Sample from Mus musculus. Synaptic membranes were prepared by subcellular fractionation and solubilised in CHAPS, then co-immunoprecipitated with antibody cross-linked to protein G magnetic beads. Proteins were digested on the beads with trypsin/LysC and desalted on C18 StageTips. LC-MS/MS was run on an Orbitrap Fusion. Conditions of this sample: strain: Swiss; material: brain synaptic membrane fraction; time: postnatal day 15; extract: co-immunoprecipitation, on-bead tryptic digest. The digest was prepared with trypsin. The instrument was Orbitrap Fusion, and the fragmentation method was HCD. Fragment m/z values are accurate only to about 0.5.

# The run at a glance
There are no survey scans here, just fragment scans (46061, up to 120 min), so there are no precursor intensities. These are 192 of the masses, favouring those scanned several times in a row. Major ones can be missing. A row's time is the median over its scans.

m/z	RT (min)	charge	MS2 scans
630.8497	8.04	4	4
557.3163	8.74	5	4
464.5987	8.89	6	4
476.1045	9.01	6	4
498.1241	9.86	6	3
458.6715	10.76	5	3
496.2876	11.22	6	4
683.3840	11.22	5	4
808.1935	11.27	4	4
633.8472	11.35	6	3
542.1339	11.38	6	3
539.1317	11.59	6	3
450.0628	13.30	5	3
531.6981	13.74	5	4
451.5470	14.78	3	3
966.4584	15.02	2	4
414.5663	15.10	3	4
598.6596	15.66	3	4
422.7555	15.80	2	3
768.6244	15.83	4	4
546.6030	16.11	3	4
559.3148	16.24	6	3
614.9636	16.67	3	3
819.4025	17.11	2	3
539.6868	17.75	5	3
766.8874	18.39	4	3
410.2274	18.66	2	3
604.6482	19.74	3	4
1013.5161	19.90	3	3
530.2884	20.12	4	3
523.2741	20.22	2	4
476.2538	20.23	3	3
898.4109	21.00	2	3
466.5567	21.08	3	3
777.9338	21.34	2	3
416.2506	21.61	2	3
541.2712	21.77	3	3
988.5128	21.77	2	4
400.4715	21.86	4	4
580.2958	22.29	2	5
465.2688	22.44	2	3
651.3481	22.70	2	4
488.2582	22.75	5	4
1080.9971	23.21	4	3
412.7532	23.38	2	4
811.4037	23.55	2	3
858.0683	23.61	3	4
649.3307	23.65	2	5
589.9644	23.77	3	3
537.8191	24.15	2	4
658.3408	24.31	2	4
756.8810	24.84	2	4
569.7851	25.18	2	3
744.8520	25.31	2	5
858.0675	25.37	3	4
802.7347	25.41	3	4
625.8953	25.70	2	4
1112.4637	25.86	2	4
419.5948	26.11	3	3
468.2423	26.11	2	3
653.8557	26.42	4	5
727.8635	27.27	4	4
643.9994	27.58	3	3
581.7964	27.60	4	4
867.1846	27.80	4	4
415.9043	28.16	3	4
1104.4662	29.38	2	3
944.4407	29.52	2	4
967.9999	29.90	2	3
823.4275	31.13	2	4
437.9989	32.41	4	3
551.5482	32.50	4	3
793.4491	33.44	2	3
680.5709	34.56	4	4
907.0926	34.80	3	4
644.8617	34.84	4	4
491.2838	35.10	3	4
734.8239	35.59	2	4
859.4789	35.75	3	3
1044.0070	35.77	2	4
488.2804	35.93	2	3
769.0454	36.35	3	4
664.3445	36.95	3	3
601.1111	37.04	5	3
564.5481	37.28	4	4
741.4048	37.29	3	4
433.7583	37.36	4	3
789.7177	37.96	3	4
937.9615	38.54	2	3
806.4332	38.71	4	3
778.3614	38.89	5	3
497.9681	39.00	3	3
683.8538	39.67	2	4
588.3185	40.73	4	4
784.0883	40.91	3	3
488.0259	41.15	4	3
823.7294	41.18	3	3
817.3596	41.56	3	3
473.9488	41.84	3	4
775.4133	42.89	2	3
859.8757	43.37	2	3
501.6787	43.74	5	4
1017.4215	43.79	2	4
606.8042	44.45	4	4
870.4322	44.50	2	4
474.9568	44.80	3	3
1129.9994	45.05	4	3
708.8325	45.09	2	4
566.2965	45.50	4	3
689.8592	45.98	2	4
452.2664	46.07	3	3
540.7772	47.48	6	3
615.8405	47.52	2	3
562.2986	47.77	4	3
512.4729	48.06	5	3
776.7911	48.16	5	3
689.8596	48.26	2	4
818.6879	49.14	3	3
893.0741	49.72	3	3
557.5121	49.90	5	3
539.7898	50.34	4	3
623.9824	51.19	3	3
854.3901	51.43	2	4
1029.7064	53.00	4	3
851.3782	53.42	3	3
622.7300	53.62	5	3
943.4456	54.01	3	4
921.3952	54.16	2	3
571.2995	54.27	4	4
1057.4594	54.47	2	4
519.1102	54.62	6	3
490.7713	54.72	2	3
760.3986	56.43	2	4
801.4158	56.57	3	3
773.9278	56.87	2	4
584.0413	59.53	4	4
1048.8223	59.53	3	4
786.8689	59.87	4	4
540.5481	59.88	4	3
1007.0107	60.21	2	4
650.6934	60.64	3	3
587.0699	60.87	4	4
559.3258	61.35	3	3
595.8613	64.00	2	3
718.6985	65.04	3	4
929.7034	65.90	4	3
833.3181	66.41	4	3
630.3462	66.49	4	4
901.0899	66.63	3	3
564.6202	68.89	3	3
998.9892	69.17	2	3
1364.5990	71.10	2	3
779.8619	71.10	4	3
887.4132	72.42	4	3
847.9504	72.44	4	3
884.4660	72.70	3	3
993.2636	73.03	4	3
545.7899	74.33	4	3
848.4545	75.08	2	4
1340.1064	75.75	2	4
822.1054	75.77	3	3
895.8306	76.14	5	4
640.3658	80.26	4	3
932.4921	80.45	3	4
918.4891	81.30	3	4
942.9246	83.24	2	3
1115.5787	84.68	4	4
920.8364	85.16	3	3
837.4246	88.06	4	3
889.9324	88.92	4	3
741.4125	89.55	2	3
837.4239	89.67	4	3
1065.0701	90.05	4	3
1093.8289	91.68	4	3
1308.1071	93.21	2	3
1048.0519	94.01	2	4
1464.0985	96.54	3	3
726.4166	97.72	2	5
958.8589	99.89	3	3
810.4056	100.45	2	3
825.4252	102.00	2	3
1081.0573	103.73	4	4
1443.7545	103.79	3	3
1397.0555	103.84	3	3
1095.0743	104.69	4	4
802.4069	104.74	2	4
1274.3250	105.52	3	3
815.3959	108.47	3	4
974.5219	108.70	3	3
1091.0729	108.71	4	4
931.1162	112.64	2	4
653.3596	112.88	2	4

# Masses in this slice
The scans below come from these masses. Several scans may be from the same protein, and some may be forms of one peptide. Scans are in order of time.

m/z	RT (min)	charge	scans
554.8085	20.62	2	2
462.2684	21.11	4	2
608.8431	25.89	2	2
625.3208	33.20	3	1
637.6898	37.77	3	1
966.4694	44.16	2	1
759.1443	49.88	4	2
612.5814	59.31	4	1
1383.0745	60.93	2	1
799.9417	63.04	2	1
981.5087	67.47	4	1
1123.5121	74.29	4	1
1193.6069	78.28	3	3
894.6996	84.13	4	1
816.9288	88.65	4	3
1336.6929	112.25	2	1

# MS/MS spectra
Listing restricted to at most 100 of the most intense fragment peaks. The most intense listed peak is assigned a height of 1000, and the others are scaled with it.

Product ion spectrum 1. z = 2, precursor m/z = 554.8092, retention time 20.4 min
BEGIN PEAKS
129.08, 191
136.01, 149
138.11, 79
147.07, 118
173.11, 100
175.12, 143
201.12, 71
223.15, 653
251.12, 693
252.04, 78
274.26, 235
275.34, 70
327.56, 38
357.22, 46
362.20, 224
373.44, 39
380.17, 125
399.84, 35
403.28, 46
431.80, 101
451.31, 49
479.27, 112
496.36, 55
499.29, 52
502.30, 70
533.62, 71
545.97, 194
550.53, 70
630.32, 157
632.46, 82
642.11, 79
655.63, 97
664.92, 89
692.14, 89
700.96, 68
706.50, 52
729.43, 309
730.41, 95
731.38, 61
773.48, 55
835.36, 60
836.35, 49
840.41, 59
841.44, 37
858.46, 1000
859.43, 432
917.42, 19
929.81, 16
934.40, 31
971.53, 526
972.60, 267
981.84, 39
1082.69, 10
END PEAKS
Putative peptide: HLEVQVEVR
Est. probability: 99%
Runners-up: n/a
From: Band 4.1-like protein 2 (Epb41l2, O70318)
Explained peaks: 858.46 y_7 | 251.12 b_2 | 223.15 a_2 | 971.53 y_8 | 859.43 y_7 M+1 | 729.43 y_6 | 972.60 y_8 M+1 | 274.26 y_2 | 362.20 b_3-H2O | 545.97 p-H2O 2+ | 630.32 y_5 | 175.12 y_1 | 380.17 b_3 | 479.27 b_4 | 730.41 y_6 M+1 | 502.30 y_4 | 835.36 b_7 | 840.41 y_7-H2O | 706.50 b_6 | 451.31 a_4 | 403.28 y_3 | 934.40 b_8 | 917.42 b_8-NH3

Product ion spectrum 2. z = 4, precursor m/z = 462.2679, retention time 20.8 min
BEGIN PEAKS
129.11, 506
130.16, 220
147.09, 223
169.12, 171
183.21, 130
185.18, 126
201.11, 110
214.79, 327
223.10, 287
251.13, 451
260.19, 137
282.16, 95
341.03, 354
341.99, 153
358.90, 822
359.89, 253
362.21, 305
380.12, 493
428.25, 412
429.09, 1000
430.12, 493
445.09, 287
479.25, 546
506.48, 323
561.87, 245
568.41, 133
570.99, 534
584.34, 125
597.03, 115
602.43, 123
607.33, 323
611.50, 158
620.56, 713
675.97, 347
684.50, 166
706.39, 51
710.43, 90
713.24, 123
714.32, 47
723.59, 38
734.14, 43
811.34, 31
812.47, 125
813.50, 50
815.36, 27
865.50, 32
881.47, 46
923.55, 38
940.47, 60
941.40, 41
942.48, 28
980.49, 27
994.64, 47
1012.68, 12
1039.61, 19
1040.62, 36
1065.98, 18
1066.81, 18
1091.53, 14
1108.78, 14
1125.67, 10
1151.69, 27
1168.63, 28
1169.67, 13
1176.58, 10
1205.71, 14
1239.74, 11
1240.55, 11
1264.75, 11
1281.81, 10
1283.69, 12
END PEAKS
Against scan 1, the neutral mass is about 737.44 Da heavier. Recurring here: scan 1's b_2, b_3, b_4 and b_6. Shifted by that mass: that scan's y_4 to 1239.74 (y_11 here).
Putative peptide: HLEVQVEVREAKPALK
Est. probability: 99%
Runners-up: n/a
From: Band 4.1-like protein 2 (Epb41l2, O70318)
Explained peaks: 620.56 y_11 2+ | 479.25 b_4 | 570.99 y_10 2+ | 129.11 y_1-H2O | 380.12 b_3 | 251.13 b_2 | 428.25 y_4 | 214.79 y_4 2+ | 506.48 y_9 2+ | 607.33 b_5 | 362.21 b_3-H2O | 223.10 a_2 | 147.09 y_1 | 684.50 y_12 2+ | 611.50 y_11-H2O 2+ | 260.19 y_2 | 706.39 b_6 | 994.64 y_9-NH3 | 734.14 y_13 2+ | 1239.74 y_11 | 1240.55 y_11 M+1

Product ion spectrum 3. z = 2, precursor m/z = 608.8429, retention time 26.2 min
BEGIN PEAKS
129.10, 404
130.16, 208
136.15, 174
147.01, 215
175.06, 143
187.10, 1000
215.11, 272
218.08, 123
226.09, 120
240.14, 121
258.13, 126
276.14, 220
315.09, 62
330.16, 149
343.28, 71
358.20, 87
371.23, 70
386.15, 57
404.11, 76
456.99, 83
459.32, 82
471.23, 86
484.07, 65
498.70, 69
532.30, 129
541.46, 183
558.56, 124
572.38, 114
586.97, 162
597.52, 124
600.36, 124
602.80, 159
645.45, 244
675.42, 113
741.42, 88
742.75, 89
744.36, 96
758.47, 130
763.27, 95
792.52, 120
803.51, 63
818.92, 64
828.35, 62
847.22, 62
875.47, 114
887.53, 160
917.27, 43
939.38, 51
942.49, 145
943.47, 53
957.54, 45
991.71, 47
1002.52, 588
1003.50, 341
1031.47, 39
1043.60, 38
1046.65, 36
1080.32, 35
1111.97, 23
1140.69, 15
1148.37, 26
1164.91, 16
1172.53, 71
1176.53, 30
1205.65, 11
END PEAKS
Putative peptide: TLDEILQEKK
Est. probability: 99%
Runners-up: n/a
From: Cyclin-dependent kinase 11B (Cdk11b, P24788)
Explained peaks: 187.10 a_2 | 1002.52 y_8 | 129.10 y_1-H2O | 1003.50 y_8 M+1 | 215.11 b_2 | 645.45 y_5 | 147.01 y_1 | 887.53 y_7 | 330.16 b_3 | 942.49 b_8 | 758.47 y_6 | 532.30 y_4 | 258.13 y_2-NH3 | 558.56 y_9 2+ | 572.38 b_5 | 741.42 y_6-NH3 | 459.32 b_4 | 404.11 y_3 | 386.15 y_3-H2O | 943.47 b_8 M+1

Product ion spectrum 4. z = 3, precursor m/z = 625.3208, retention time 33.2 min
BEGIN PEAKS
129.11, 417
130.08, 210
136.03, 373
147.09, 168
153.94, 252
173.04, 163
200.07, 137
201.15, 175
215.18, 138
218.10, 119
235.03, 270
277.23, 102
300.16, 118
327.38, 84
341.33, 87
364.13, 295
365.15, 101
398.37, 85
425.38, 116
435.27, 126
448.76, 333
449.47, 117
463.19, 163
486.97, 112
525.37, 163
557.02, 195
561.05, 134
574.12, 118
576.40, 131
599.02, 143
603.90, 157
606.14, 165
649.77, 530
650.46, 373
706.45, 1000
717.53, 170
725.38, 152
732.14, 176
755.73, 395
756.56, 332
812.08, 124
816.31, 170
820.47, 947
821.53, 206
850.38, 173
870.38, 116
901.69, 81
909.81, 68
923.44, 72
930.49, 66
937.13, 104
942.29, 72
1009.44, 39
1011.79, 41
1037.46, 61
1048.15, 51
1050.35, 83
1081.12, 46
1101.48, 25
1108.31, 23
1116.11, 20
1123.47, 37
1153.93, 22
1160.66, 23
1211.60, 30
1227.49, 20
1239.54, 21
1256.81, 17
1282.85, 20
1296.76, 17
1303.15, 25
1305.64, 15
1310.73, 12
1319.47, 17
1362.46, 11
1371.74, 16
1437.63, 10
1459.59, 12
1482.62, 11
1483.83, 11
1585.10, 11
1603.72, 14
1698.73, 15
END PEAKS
Putative peptide: SM[Oxidation]EVLSVTDGGSPVPARR
Est. probability: 99%
Runners-up: n/a
From: Serine/threonine-protein kinase BRSK2 (Brsk2, Q69Z98)
Explained peaks: 706.45 y_14 2+ | 820.47 y_16 2+ | 649.77 y_13 2+ | 755.73 y_15 2+ | 448.76 y_9 2+ | 364.13 b_3 | 235.03 b_2 | 557.02 y_11 2+ | 850.38 b_17 2+ | 606.14 y_12 2+ | 463.19 b_4 | 576.40 b_5 | 435.27 a_4 | 365.15 b_3 M+1 | 1211.60 y_12

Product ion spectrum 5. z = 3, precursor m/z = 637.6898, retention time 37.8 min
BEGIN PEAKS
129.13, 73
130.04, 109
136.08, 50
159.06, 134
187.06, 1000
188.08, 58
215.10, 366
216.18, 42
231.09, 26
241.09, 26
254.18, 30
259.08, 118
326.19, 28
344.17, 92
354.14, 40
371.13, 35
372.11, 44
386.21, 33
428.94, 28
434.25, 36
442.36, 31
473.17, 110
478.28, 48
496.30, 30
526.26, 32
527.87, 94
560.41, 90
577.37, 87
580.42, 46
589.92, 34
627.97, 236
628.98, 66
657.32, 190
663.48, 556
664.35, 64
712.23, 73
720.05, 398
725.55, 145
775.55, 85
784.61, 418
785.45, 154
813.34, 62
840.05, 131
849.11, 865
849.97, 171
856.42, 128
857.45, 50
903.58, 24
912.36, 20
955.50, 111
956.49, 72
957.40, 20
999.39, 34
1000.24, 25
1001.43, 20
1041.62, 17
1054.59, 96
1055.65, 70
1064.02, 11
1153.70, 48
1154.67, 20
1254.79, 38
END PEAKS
Putative peptide: DVEEIATVVVAKPRQEK
Est. probability: 99%
Runners-up: n/a
From: Protein LLP homolog (Llph, Q9D945)
Explained peaks: 187.06 a_2 | 849.11 y_15 2+ | 663.48 y_12 2+ | 784.61 y_14 2+ | 720.05 y_13 2+ | 215.10 b_2 | 627.97 y_11 2+ or b_12 2+ | 657.32 y_5 or b_6 | 785.45 y_6 | 840.05 y_15-H2O 2+ | 856.42 y_7 | 259.08 y_2-NH3 | 955.50 y_8 | 473.17 b_4 | 130.04 y_1-NH3 | 1054.59 y_9 | 527.87 y_9 2+ | 344.17 b_3 | 560.41 y_4 | 577.37 y_10 2+ | 775.55 y_14-H2O 2+ | 129.13 y_1-H2O | 956.49 b_9 | 857.45 b_8 | 478.28 y_8 2+ | 1153.70 y_10 | 386.21 y_3-H2O | 326.19 b_3-H2O | 1154.67 y_10 M+1 | 957.40 b_9 M+1

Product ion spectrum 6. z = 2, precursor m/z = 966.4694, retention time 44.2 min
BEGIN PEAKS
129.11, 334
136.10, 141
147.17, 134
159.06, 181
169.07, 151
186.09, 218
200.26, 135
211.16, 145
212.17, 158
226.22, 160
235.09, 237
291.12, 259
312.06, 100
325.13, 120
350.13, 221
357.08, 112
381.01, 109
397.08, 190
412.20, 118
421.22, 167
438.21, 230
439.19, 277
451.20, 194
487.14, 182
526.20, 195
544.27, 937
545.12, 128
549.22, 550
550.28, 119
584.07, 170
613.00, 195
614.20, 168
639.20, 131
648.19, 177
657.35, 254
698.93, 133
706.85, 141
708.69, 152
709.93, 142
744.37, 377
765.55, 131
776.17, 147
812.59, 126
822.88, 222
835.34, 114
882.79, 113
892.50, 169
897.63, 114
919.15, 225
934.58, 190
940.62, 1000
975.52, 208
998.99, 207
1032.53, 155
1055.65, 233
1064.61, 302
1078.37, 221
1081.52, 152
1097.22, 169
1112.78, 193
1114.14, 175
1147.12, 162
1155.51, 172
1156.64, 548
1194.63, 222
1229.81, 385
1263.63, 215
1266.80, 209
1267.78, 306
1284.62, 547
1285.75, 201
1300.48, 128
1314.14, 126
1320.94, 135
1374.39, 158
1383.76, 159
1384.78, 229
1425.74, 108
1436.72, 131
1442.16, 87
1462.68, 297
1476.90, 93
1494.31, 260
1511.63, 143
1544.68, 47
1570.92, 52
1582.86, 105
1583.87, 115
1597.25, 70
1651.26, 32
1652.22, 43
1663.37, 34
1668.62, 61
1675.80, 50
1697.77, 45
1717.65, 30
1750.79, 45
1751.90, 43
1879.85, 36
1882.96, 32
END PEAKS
Putative peptide: M[Oxidation]SDAQVQTDPVSIGPVGKS
Est. probability: 99%
Runners-up: n/a
From: Breast carcinoma-amplified sequence 1 homolog (Bcas1, Q80YN3)
Explained peaks: 940.62 y_10 | 544.27 y_6 | 549.22 b_5 | 1156.64 y_12 | 1284.62 y_13 | 744.37 y_8 | 291.12 y_3 | 657.35 y_7 | 235.09 b_2 | 1055.65 y_11 | 350.13 b_3 | 975.52 b_9-NH3 | 1285.75 y_13 M+1 | 487.14 y_5 | 648.19 b_6 | 421.22 b_4 | 1383.76 y_14 | 776.17 b_7 | 1511.63 y_15 | 545.12 y_6 M+1 | 550.28 b_5 M+1 | 1583.87 y_16 M+1 | 1582.86 y_16 | 1697.77 y_17

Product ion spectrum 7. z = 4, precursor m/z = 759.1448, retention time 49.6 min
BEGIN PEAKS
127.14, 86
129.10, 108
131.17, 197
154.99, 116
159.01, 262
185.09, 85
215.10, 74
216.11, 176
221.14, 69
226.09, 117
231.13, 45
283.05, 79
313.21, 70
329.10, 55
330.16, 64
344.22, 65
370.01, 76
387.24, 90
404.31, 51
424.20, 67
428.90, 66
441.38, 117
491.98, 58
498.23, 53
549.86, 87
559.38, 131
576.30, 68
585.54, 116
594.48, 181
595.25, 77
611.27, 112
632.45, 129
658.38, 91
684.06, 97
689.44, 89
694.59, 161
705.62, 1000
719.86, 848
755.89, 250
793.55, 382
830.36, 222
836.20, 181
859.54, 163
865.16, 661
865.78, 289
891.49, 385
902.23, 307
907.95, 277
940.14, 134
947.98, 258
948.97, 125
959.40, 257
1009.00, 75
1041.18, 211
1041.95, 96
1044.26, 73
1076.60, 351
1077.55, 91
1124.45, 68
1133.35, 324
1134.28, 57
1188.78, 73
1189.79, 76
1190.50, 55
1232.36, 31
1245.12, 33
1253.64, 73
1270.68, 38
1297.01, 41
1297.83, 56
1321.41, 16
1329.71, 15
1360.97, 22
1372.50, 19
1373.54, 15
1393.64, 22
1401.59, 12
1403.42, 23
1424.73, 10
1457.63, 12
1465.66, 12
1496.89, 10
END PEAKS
Putative peptide: SAGPQSQLLASVIAEKSRSPSTESQLM[Oxidation]SK
Est. probability: 90%
Runners-up: n/a
From: Beta-adducin (Add2, Q9QYB8)
Explained peaks: 865.16 y_24 3+ | 891.49 y_16 2+ | 793.55 y_22 3+ | 1076.60 y_20 2+ | 1133.35 y_21 2+ | 907.95 y_25 3+ | 159.01 b_2 | 947.98 y_17 2+ | 959.40 y_27 3+ | 755.89 y_21 3+ | 1041.18 y_19 2+ | 131.17 a_2 | 836.20 y_23 3+ | 216.11 b_3 | 694.59 y_19 3+ | 632.45 y_17 3+ | 441.38 b_5 | 129.10 y_1-H2O | 684.06 y_12 2+ | 1189.79 y_22 2+ | 1253.64 y_23 2+ | 313.21 b_4 | 424.20 b_5-NH3 | 1270.68 b_25 2+

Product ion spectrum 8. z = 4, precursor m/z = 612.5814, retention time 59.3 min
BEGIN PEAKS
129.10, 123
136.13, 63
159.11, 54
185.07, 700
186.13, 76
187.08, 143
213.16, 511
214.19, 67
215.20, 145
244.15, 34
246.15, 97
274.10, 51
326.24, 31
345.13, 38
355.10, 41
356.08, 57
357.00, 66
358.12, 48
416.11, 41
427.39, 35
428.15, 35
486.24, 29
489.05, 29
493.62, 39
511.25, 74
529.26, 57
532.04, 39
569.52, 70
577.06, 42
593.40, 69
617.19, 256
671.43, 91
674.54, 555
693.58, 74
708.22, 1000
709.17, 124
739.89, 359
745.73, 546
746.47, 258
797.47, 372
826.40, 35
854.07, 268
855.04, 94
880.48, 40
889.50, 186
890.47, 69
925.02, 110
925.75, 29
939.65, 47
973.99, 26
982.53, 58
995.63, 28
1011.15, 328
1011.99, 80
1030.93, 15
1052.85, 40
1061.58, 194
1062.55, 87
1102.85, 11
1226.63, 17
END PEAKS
Putative peptide: IVITGDAALDHDQALAQAIREAR
Est. probability: 99%
Runners-up: n/a
From: Band 4.1-like protein 2 (Epb41l2, O70318)
Explained peaks: 708.22 y_20 3+ | 185.07 a_2 | 674.54 y_19 3+ | 745.73 y_21 3+ | 213.16 b_2 | 797.47 y_14 2+ | 739.89 y_13 2+ | 1011.15 y_19 2+ | 854.07 y_15 2+ | 617.19 y_17 3+ | 1061.58 y_20 2+ | 889.50 y_16 2+ | 925.02 y_17 2+ | 246.15 y_2 | 671.43 y_12 2+ | 982.53 y_18 2+ | 880.48 y_16-H2O 2+ | 427.39 b_4 | 326.24 b_3 | 1226.63 y_11

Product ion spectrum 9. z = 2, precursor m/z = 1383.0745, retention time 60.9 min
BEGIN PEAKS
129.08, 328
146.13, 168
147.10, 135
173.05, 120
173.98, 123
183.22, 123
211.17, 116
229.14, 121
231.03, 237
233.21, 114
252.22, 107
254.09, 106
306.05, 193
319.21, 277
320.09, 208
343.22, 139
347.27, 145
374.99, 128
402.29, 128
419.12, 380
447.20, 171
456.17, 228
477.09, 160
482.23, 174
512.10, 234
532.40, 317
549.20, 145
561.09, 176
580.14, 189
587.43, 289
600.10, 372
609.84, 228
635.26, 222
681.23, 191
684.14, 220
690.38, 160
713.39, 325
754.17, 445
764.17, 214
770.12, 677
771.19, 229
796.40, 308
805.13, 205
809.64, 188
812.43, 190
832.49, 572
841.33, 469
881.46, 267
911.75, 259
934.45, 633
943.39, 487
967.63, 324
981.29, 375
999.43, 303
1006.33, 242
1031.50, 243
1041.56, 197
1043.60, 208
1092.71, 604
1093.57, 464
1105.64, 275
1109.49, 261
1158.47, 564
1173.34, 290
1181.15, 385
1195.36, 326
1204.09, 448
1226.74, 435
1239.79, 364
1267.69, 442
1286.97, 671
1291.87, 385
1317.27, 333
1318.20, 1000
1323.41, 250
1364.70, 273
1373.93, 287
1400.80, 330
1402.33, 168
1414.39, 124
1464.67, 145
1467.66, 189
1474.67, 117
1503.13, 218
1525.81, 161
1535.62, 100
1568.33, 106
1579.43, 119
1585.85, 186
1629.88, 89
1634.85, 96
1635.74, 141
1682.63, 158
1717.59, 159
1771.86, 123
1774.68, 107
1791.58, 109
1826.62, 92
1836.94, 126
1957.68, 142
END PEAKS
Putative peptide: no confident match

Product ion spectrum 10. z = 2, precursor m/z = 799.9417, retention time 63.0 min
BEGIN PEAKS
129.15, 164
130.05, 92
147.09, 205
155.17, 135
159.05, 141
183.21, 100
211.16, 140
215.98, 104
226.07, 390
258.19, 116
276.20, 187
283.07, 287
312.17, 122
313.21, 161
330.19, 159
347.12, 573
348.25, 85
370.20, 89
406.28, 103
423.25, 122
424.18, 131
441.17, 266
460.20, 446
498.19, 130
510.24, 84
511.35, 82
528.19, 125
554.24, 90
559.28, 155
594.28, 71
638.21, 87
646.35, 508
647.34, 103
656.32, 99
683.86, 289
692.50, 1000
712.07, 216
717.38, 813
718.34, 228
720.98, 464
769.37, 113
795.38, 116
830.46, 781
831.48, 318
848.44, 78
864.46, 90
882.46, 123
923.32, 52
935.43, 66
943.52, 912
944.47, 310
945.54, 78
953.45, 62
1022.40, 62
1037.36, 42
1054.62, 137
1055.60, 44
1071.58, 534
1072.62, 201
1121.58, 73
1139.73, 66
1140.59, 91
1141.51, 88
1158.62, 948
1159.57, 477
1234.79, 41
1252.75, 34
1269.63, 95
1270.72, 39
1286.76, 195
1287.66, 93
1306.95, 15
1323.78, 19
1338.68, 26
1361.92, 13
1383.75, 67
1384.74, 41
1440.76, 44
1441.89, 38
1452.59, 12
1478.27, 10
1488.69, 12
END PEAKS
Relative to scan 7, the neutral mass is about 1434.68 Da lighter. Recurring here: scan 7's b_2, b_3, b_4 and b_5.
Putative peptide: SAGPQSQLLASVIAEK
Est. probability: 99%
Runners-up: n/a
From: Beta-adducin (Add2, Q9QYB8)
Explained peaks: 692.50 y_13 2+ | 1158.62 y_11 | 943.52 y_9 | 717.38 y_7 | 830.46 y_8 | 347.12 y_3 | 1071.58 y_10 | 646.35 y_6 | 1159.57 y_11 M+1 | 720.98 y_14 2+ | 460.20 y_4 | 831.48 y_8 M+1 | 944.47 y_9 M+1 | 441.17 b_5 | 718.34 y_7 M+1 | 147.09 y_1 | 1072.62 y_10 M+1 | 1286.76 y_12 | 276.20 y_2 | 129.15 y_1-H2O | 313.21 b_4 | 330.19 y_3-NH3 | 559.28 y_5 | 159.05 b_2 | 1054.62 y_10-NH3 | 424.18 b_5-NH3 | 528.19 b_6 | 882.46 b_9 | 423.25 b_5-H2O | 258.19 y_2-H2O | 769.37 b_8 | 215.98 b_3 | 647.34 y_6 M+1 | 656.32 b_7 | 1269.63 y_12-NH3 | 1287.66 y_12 M+1 | 1140.59 y_11-H2O | 864.46 b_9-H2O | 638.21 b_7-H2O | 510.24 b_6-H2O | 1121.58 b_12-H2O | 1383.75 y_13 | 935.43 b_10-H2O | 1139.73 b_12 | 953.45 b_10 | 1022.40 b_11-H2O | 1440.76 y_14 | 1055.60 y_10-NH3 M+1 | 1234.79 b_13-H2O | 1384.74 y_13 M+1 | 1270.72 y_12-NH3 M+1 | 1441.89 y_14 M+1 | 1252.75 b_13 | 1323.78 b_14

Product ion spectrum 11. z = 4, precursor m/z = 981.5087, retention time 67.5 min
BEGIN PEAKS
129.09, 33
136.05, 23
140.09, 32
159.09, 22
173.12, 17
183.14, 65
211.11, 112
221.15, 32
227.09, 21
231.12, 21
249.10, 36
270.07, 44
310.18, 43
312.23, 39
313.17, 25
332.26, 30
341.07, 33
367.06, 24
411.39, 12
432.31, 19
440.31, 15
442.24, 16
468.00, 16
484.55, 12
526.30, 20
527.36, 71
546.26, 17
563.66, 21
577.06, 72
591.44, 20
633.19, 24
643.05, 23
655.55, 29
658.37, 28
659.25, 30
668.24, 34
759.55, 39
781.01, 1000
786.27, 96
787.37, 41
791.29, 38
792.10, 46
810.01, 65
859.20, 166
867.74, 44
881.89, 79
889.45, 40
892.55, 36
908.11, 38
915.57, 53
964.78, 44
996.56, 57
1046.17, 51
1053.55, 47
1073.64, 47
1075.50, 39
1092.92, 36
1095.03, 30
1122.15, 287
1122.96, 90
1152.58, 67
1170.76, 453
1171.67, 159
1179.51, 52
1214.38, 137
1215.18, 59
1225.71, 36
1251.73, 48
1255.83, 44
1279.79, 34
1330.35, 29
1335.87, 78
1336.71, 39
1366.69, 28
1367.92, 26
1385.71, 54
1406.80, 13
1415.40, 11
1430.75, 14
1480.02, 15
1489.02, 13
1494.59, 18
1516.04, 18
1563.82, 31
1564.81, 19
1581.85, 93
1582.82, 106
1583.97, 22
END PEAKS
Putative peptide: VSRSLDGAPIGVVDQSPPGEGSVPGPGVISYTTIQDGRR at M+2
Est. probability: 98%
Runners-up: n/a
From: Band 4.1-like protein 2 (Epb41l2, O70318)
Explained peaks: 781.01 y_23 3+ | 1170.76 y_23 2+ | 1122.15 y_22 2+ | 859.20 y_16 2+ | 1214.38 y_24 2+ | 1582.82 b_16 M+1 | 786.27 b_8 | 1581.85 b_16 | 1335.87 y_26 2+ | 527.36 b_11 2+ | 1152.58 b_12 | 996.56 b_10 | 1251.73 b_13 | 1073.64 y_21 2+ | 787.37 b_8 M+1 | 1563.82 b_16-H2O | 658.37 b_6 | 1366.69 b_14 | 136.05 Y immonium | 159.09 a_2

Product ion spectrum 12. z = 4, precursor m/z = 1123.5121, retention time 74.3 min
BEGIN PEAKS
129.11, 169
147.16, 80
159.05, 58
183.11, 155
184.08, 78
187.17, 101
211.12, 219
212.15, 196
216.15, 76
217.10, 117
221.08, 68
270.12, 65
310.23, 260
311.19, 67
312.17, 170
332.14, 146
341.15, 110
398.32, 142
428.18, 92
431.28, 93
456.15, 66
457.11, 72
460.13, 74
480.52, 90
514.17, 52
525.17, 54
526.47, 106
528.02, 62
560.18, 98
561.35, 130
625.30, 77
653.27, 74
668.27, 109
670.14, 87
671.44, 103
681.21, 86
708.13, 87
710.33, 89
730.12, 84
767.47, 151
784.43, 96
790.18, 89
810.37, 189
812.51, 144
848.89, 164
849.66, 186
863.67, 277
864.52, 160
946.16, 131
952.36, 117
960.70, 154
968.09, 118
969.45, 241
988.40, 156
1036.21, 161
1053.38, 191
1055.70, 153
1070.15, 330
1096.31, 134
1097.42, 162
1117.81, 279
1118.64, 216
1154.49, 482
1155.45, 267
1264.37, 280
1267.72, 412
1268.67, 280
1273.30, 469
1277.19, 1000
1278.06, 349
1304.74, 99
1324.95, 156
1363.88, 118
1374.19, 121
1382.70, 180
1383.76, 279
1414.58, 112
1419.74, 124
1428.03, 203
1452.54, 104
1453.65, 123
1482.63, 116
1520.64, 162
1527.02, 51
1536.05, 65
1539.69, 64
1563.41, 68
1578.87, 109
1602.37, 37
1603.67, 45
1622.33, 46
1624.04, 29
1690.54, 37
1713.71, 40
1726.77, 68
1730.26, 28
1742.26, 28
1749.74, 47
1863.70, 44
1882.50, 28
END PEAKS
Putative peptide: SPSTESQLMSKGDADTKDESEETVPNPFSQLTDQELEEYK at M+1
Est. probability: 90%
Runners-up: n/a
From: Beta-adducin (Add2, Q9QYB8)
Explained peaks: 1277.19 b_24 2+ | 1154.49 y_9 | 1267.72 y_10 | 1268.67 y_10 M+1 | 1155.45 y_9 M+1 | 310.23 y_2 | 969.45 y_16 2+ | 1428.03 y_24 2+ | 1053.38 y_8 | 810.37 y_6 | 1382.70 b_26 2+ | 129.11 y_1-H2O | 1482.63 y_12 | 341.15 y_5 2+ | 710.33 b_14 2+ | 681.21 y_5 | 147.16 y_1 | 1726.77 y_14 | 1536.05 y_26 2+

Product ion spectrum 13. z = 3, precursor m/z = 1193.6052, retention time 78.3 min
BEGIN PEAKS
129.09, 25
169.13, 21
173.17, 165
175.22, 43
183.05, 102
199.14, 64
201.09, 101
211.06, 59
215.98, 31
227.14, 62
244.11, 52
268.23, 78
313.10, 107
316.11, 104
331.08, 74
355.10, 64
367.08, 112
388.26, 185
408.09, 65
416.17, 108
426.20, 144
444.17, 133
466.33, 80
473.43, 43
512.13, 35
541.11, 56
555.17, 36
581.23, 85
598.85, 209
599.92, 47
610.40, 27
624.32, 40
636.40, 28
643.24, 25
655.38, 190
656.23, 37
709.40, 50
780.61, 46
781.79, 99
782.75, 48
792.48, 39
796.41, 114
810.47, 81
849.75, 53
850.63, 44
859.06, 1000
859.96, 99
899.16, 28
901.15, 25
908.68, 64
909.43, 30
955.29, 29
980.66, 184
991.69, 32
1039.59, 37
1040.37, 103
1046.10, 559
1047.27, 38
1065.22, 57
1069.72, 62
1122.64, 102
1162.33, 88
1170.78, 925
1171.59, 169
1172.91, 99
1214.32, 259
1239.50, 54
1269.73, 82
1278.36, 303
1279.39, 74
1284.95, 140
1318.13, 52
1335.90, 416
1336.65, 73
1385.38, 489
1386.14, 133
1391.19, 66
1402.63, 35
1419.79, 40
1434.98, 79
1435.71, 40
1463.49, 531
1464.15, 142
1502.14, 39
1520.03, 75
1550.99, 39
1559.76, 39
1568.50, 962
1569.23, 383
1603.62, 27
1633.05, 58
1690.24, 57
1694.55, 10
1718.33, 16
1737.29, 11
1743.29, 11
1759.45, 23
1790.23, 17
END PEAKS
Putative peptide: SLDGAPIGVVDQSPPGEGSVPGPGVISYTTIQDGRR
Est. probability: 99%
Runners-up: n/a
From: Band 4.1-like protein 2 (Epb41l2, O70318)
Explained peaks: 859.06 y_16 2+ | 1568.50 y_31 2+ | 1170.78 y_23 2+ | 1046.10 y_31 3+ | 1463.49 y_29 2+ | 1385.38 y_27 2+ | 1335.90 y_26 2+ | 1278.36 y_25 2+ | 1214.32 y_24 2+ | 598.85 y_10 2+ | 655.38 y_11 2+ | 388.26 y_3 | 980.66 y_19 2+ or b_21 2+ | 173.17 a_2 | 426.20 b_5-H2O | 444.17 b_5 | 416.17 a_5 | 313.10 y_2-H2O | 316.11 b_3 | 183.05 b_2-H2O | 201.09 b_2 | 781.79 y_14 2+ | 810.47 b_9 | 1434.98 y_28 2+ | 1520.03 y_30 2+ | 331.08 y_2 | 1336.65 b_14 | 908.68 y_17 2+ | 355.10 b_4-H2O | 541.11 b_6 | 1239.50 b_13 | 175.22 y_1 | 792.48 b_9-H2O | 636.40 b_7-H2O

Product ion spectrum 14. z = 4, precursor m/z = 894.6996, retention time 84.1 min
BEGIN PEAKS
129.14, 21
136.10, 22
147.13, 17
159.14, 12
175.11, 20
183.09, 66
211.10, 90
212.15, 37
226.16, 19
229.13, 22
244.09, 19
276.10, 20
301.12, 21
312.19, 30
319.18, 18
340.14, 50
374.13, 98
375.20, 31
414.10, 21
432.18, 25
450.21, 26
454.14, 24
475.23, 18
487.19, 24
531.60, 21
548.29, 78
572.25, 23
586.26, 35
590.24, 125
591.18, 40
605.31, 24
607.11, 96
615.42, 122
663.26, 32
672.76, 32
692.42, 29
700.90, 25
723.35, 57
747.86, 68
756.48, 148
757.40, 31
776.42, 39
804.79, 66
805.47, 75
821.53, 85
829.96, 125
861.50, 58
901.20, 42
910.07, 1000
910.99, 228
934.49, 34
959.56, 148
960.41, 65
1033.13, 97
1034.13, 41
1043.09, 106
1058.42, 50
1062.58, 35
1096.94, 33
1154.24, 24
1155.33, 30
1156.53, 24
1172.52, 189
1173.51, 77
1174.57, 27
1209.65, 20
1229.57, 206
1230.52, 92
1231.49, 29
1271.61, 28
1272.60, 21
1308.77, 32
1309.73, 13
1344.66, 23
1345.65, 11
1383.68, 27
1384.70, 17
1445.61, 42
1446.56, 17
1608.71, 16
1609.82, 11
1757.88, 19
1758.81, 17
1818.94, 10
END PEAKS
Putative peptide: SSSGMPIRIENPNQFVPLYTDPQEVLDMRNK
Est. probability: 99%
Runners-up: n/a
From: Beta-adducin (Add2, Q9QYB8)
Explained peaks: 910.07 y_15 2+ | 1229.57 y_10 | 1172.52 b_11 | 756.48 b_14 2+ | 959.56 y_16 2+ | 829.96 b_15 2+ | 615.42 y_10 2+ | 1043.09 y_26 3+ | 1033.13 y_17 2+ | 607.11 y_15 3+ | 1230.52 y_10 M+1 | 548.29 y_4 | 1173.51 b_11 M+1 | 861.50 y_14 2+ | 723.35 y_12 2+ | 1058.42 b_10 | 1445.61 y_12 | 776.42 y_6 | 1096.94 y_18 2+ | 663.26 y_5 | 672.76 y_11 2+ | 692.42 b_13 2+ | 1383.68 b_13 | 450.21 b_5 | 432.18 b_5-H2O | 1154.24 y_19 2+ | 1344.66 y_11 | 136.10 Y immonium | 301.12 b_4-H2O | 129.14 y_1-H2O | 175.11 b_2 | 1757.88 b_16 | 319.18 b_4 | 1384.70 b_13 M+1 | 1758.81 b_16 M+1 | 1446.56 y_12 M+1 | 1608.71 y_13 | 1609.82 y_13 M+1 | 1345.65 y_11 M+1 | 1818.94 y_15

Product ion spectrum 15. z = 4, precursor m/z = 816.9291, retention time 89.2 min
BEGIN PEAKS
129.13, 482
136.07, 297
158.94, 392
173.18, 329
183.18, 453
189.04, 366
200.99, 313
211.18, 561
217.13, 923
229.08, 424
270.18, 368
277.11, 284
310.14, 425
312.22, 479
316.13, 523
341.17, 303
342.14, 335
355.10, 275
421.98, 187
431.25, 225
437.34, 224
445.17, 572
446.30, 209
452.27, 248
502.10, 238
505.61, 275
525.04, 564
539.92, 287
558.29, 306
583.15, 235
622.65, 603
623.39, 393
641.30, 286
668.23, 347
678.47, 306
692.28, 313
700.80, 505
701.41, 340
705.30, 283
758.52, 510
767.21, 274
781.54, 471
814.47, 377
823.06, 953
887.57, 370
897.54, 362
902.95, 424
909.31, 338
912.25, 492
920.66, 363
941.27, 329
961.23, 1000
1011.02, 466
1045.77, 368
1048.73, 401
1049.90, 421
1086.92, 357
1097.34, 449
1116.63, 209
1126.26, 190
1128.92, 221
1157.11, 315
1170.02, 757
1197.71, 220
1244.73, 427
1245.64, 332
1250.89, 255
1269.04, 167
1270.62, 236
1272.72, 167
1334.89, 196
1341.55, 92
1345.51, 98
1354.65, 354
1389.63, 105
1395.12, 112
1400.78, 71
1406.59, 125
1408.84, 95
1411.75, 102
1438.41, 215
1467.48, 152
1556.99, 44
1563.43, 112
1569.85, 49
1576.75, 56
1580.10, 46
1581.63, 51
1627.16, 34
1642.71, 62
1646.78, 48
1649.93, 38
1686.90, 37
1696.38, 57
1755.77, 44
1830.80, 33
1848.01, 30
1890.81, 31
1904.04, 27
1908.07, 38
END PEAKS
Putative peptide: SEVEIPATVTAFVFEEDGVPVPALRQHAQK
Est. probability: 99%
Runners-up: n/a
From: Beta-adducin (Add2, Q9QYB8)
Explained peaks: 961.23 y_17 2+ | 823.06 y_15 2+ | 217.13 b_2 | 1170.02 y_21 2+ | 445.17 b_4 | 525.04 y_9 2+ | 316.13 b_3 | 758.52 y_14 2+ | 129.13 y_1-H2O | 1011.02 b_19 2+ or y_18 2+ | 1244.73 y_11 | 1048.73 y_9 | 887.57 y_16 2+ | 189.04 a_2 | 1354.65 y_25 2+ | 558.29 b_5 | 641.30 y_17 3+ | 1270.62 y_23 2+ | 446.30 b_4 M+1 | 1400.78 y_13

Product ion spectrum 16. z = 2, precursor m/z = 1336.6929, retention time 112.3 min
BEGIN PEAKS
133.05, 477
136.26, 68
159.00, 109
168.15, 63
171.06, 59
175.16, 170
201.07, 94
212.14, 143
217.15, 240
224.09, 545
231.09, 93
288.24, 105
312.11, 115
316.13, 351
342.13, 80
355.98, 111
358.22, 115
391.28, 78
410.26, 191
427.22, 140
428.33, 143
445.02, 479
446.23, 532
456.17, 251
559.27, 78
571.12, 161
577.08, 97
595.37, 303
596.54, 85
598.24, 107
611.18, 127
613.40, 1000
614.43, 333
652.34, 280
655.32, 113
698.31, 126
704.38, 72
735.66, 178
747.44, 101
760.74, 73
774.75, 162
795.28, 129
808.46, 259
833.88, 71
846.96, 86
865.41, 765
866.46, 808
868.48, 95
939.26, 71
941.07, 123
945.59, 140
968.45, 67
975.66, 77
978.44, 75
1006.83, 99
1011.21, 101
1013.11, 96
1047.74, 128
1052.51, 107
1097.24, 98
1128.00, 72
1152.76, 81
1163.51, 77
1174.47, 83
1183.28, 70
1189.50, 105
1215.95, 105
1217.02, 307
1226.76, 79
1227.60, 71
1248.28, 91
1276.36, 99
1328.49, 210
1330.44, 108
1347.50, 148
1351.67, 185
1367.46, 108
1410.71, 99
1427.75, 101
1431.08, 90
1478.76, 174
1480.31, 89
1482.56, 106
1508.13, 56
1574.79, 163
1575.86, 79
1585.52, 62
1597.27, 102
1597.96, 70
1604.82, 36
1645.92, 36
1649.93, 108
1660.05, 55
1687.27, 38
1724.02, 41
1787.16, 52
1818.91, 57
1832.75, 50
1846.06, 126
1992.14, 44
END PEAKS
Compared with scan 15, this peptide measures about 592.32 Da lighter. Recurring here: that scan's b_2, b_3 and b_4. Moved by the same mass: that scan's y_9 to 456.17 (y_4 here), y_11 to 652.34 (y_6 here), y_13 to 808.46 (y_8 here).
Putative peptide: SEVEIPATVTAFVFEEDGVPVPALR
Est. probability: 99%
Runners-up: n/a
From: Beta-adducin (Add2, Q9QYB8)
Explained peaks: 445.02 b_4 | 316.13 b_3 | 652.34 y_6 | 808.46 y_8 | 456.17 y_4 | 217.15 b_2 | 175.16 y_1 | 1574.79 y_14 | 427.22 b_4-H2O | 1846.06 y_17 | 698.31 a_7 | 655.32 b_6 | 1052.51 y_10 | 288.24 y_2 | 1427.75 y_13 | 1410.71 y_13-NH3 | 342.13 y_3-NH3 | 1575.86 y_14 M+1 | 1163.51 y_11-H2O | 1645.92 y_15

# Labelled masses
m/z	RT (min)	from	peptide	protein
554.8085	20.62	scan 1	HLEVQVEVR	Epb41l2
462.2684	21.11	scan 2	HLEVQVEVREAKPALK	Epb41l2
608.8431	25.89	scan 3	TLDEILQEKK	Cdk11b
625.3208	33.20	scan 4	SM[Oxidation]EVLSVTDGGSPVPARR	Brsk2
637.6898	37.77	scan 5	DVEEIATVVVAKPRQEK	Llph
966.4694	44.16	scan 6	M[Oxidation]SDAQVQTDPVSIGPVGKS	Bcas1
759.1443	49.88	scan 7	SAGPQSQLLASVIAEKSRSPSTESQLM[Oxidation]SK	Add2
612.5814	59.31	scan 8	IVITGDAALDHDQALAQAIREAR	Epb41l2
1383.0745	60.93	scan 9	not assigned	-
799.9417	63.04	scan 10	SAGPQSQLLASVIAEK	Add2
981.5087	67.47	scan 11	VSRSLDGAPIGVVDQSPPGEGSVPGPGVISYTTIQDGRR at M+2	Epb41l2
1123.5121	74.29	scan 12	SPSTESQLMSKGDADTKDESEETVPNPFSQLTDQELEEYK at M+1	Add2
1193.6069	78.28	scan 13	SLDGAPIGVVDQSPPGEGSVPGPGVISYTTIQDGRR	Epb41l2
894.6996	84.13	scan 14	SSSGMPIRIENPNQFVPLYTDPQEVLDMRNK	Add2
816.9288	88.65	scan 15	SEVEIPATVTAFVFEEDGVPVPALRQHAQK	Add2
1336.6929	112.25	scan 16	SEVEIPATVTAFVFEEDGVPVPALR	Add2

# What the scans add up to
- Scans 1, 2, 8, 11 and 13: 5 peptides of Band 4.1-like protein 2 (Epb41l2, O70318). These scans cover residues 136-151, 540-578 and 941-963 of its 988 residues.
- Scans 7, 10, 12, 14, 15 and 16: 6 peptides of Beta-adducin (Add2, Q9QYB8). These scans cover residues 396-425, 471-501 and 512-569 of its 725 residues.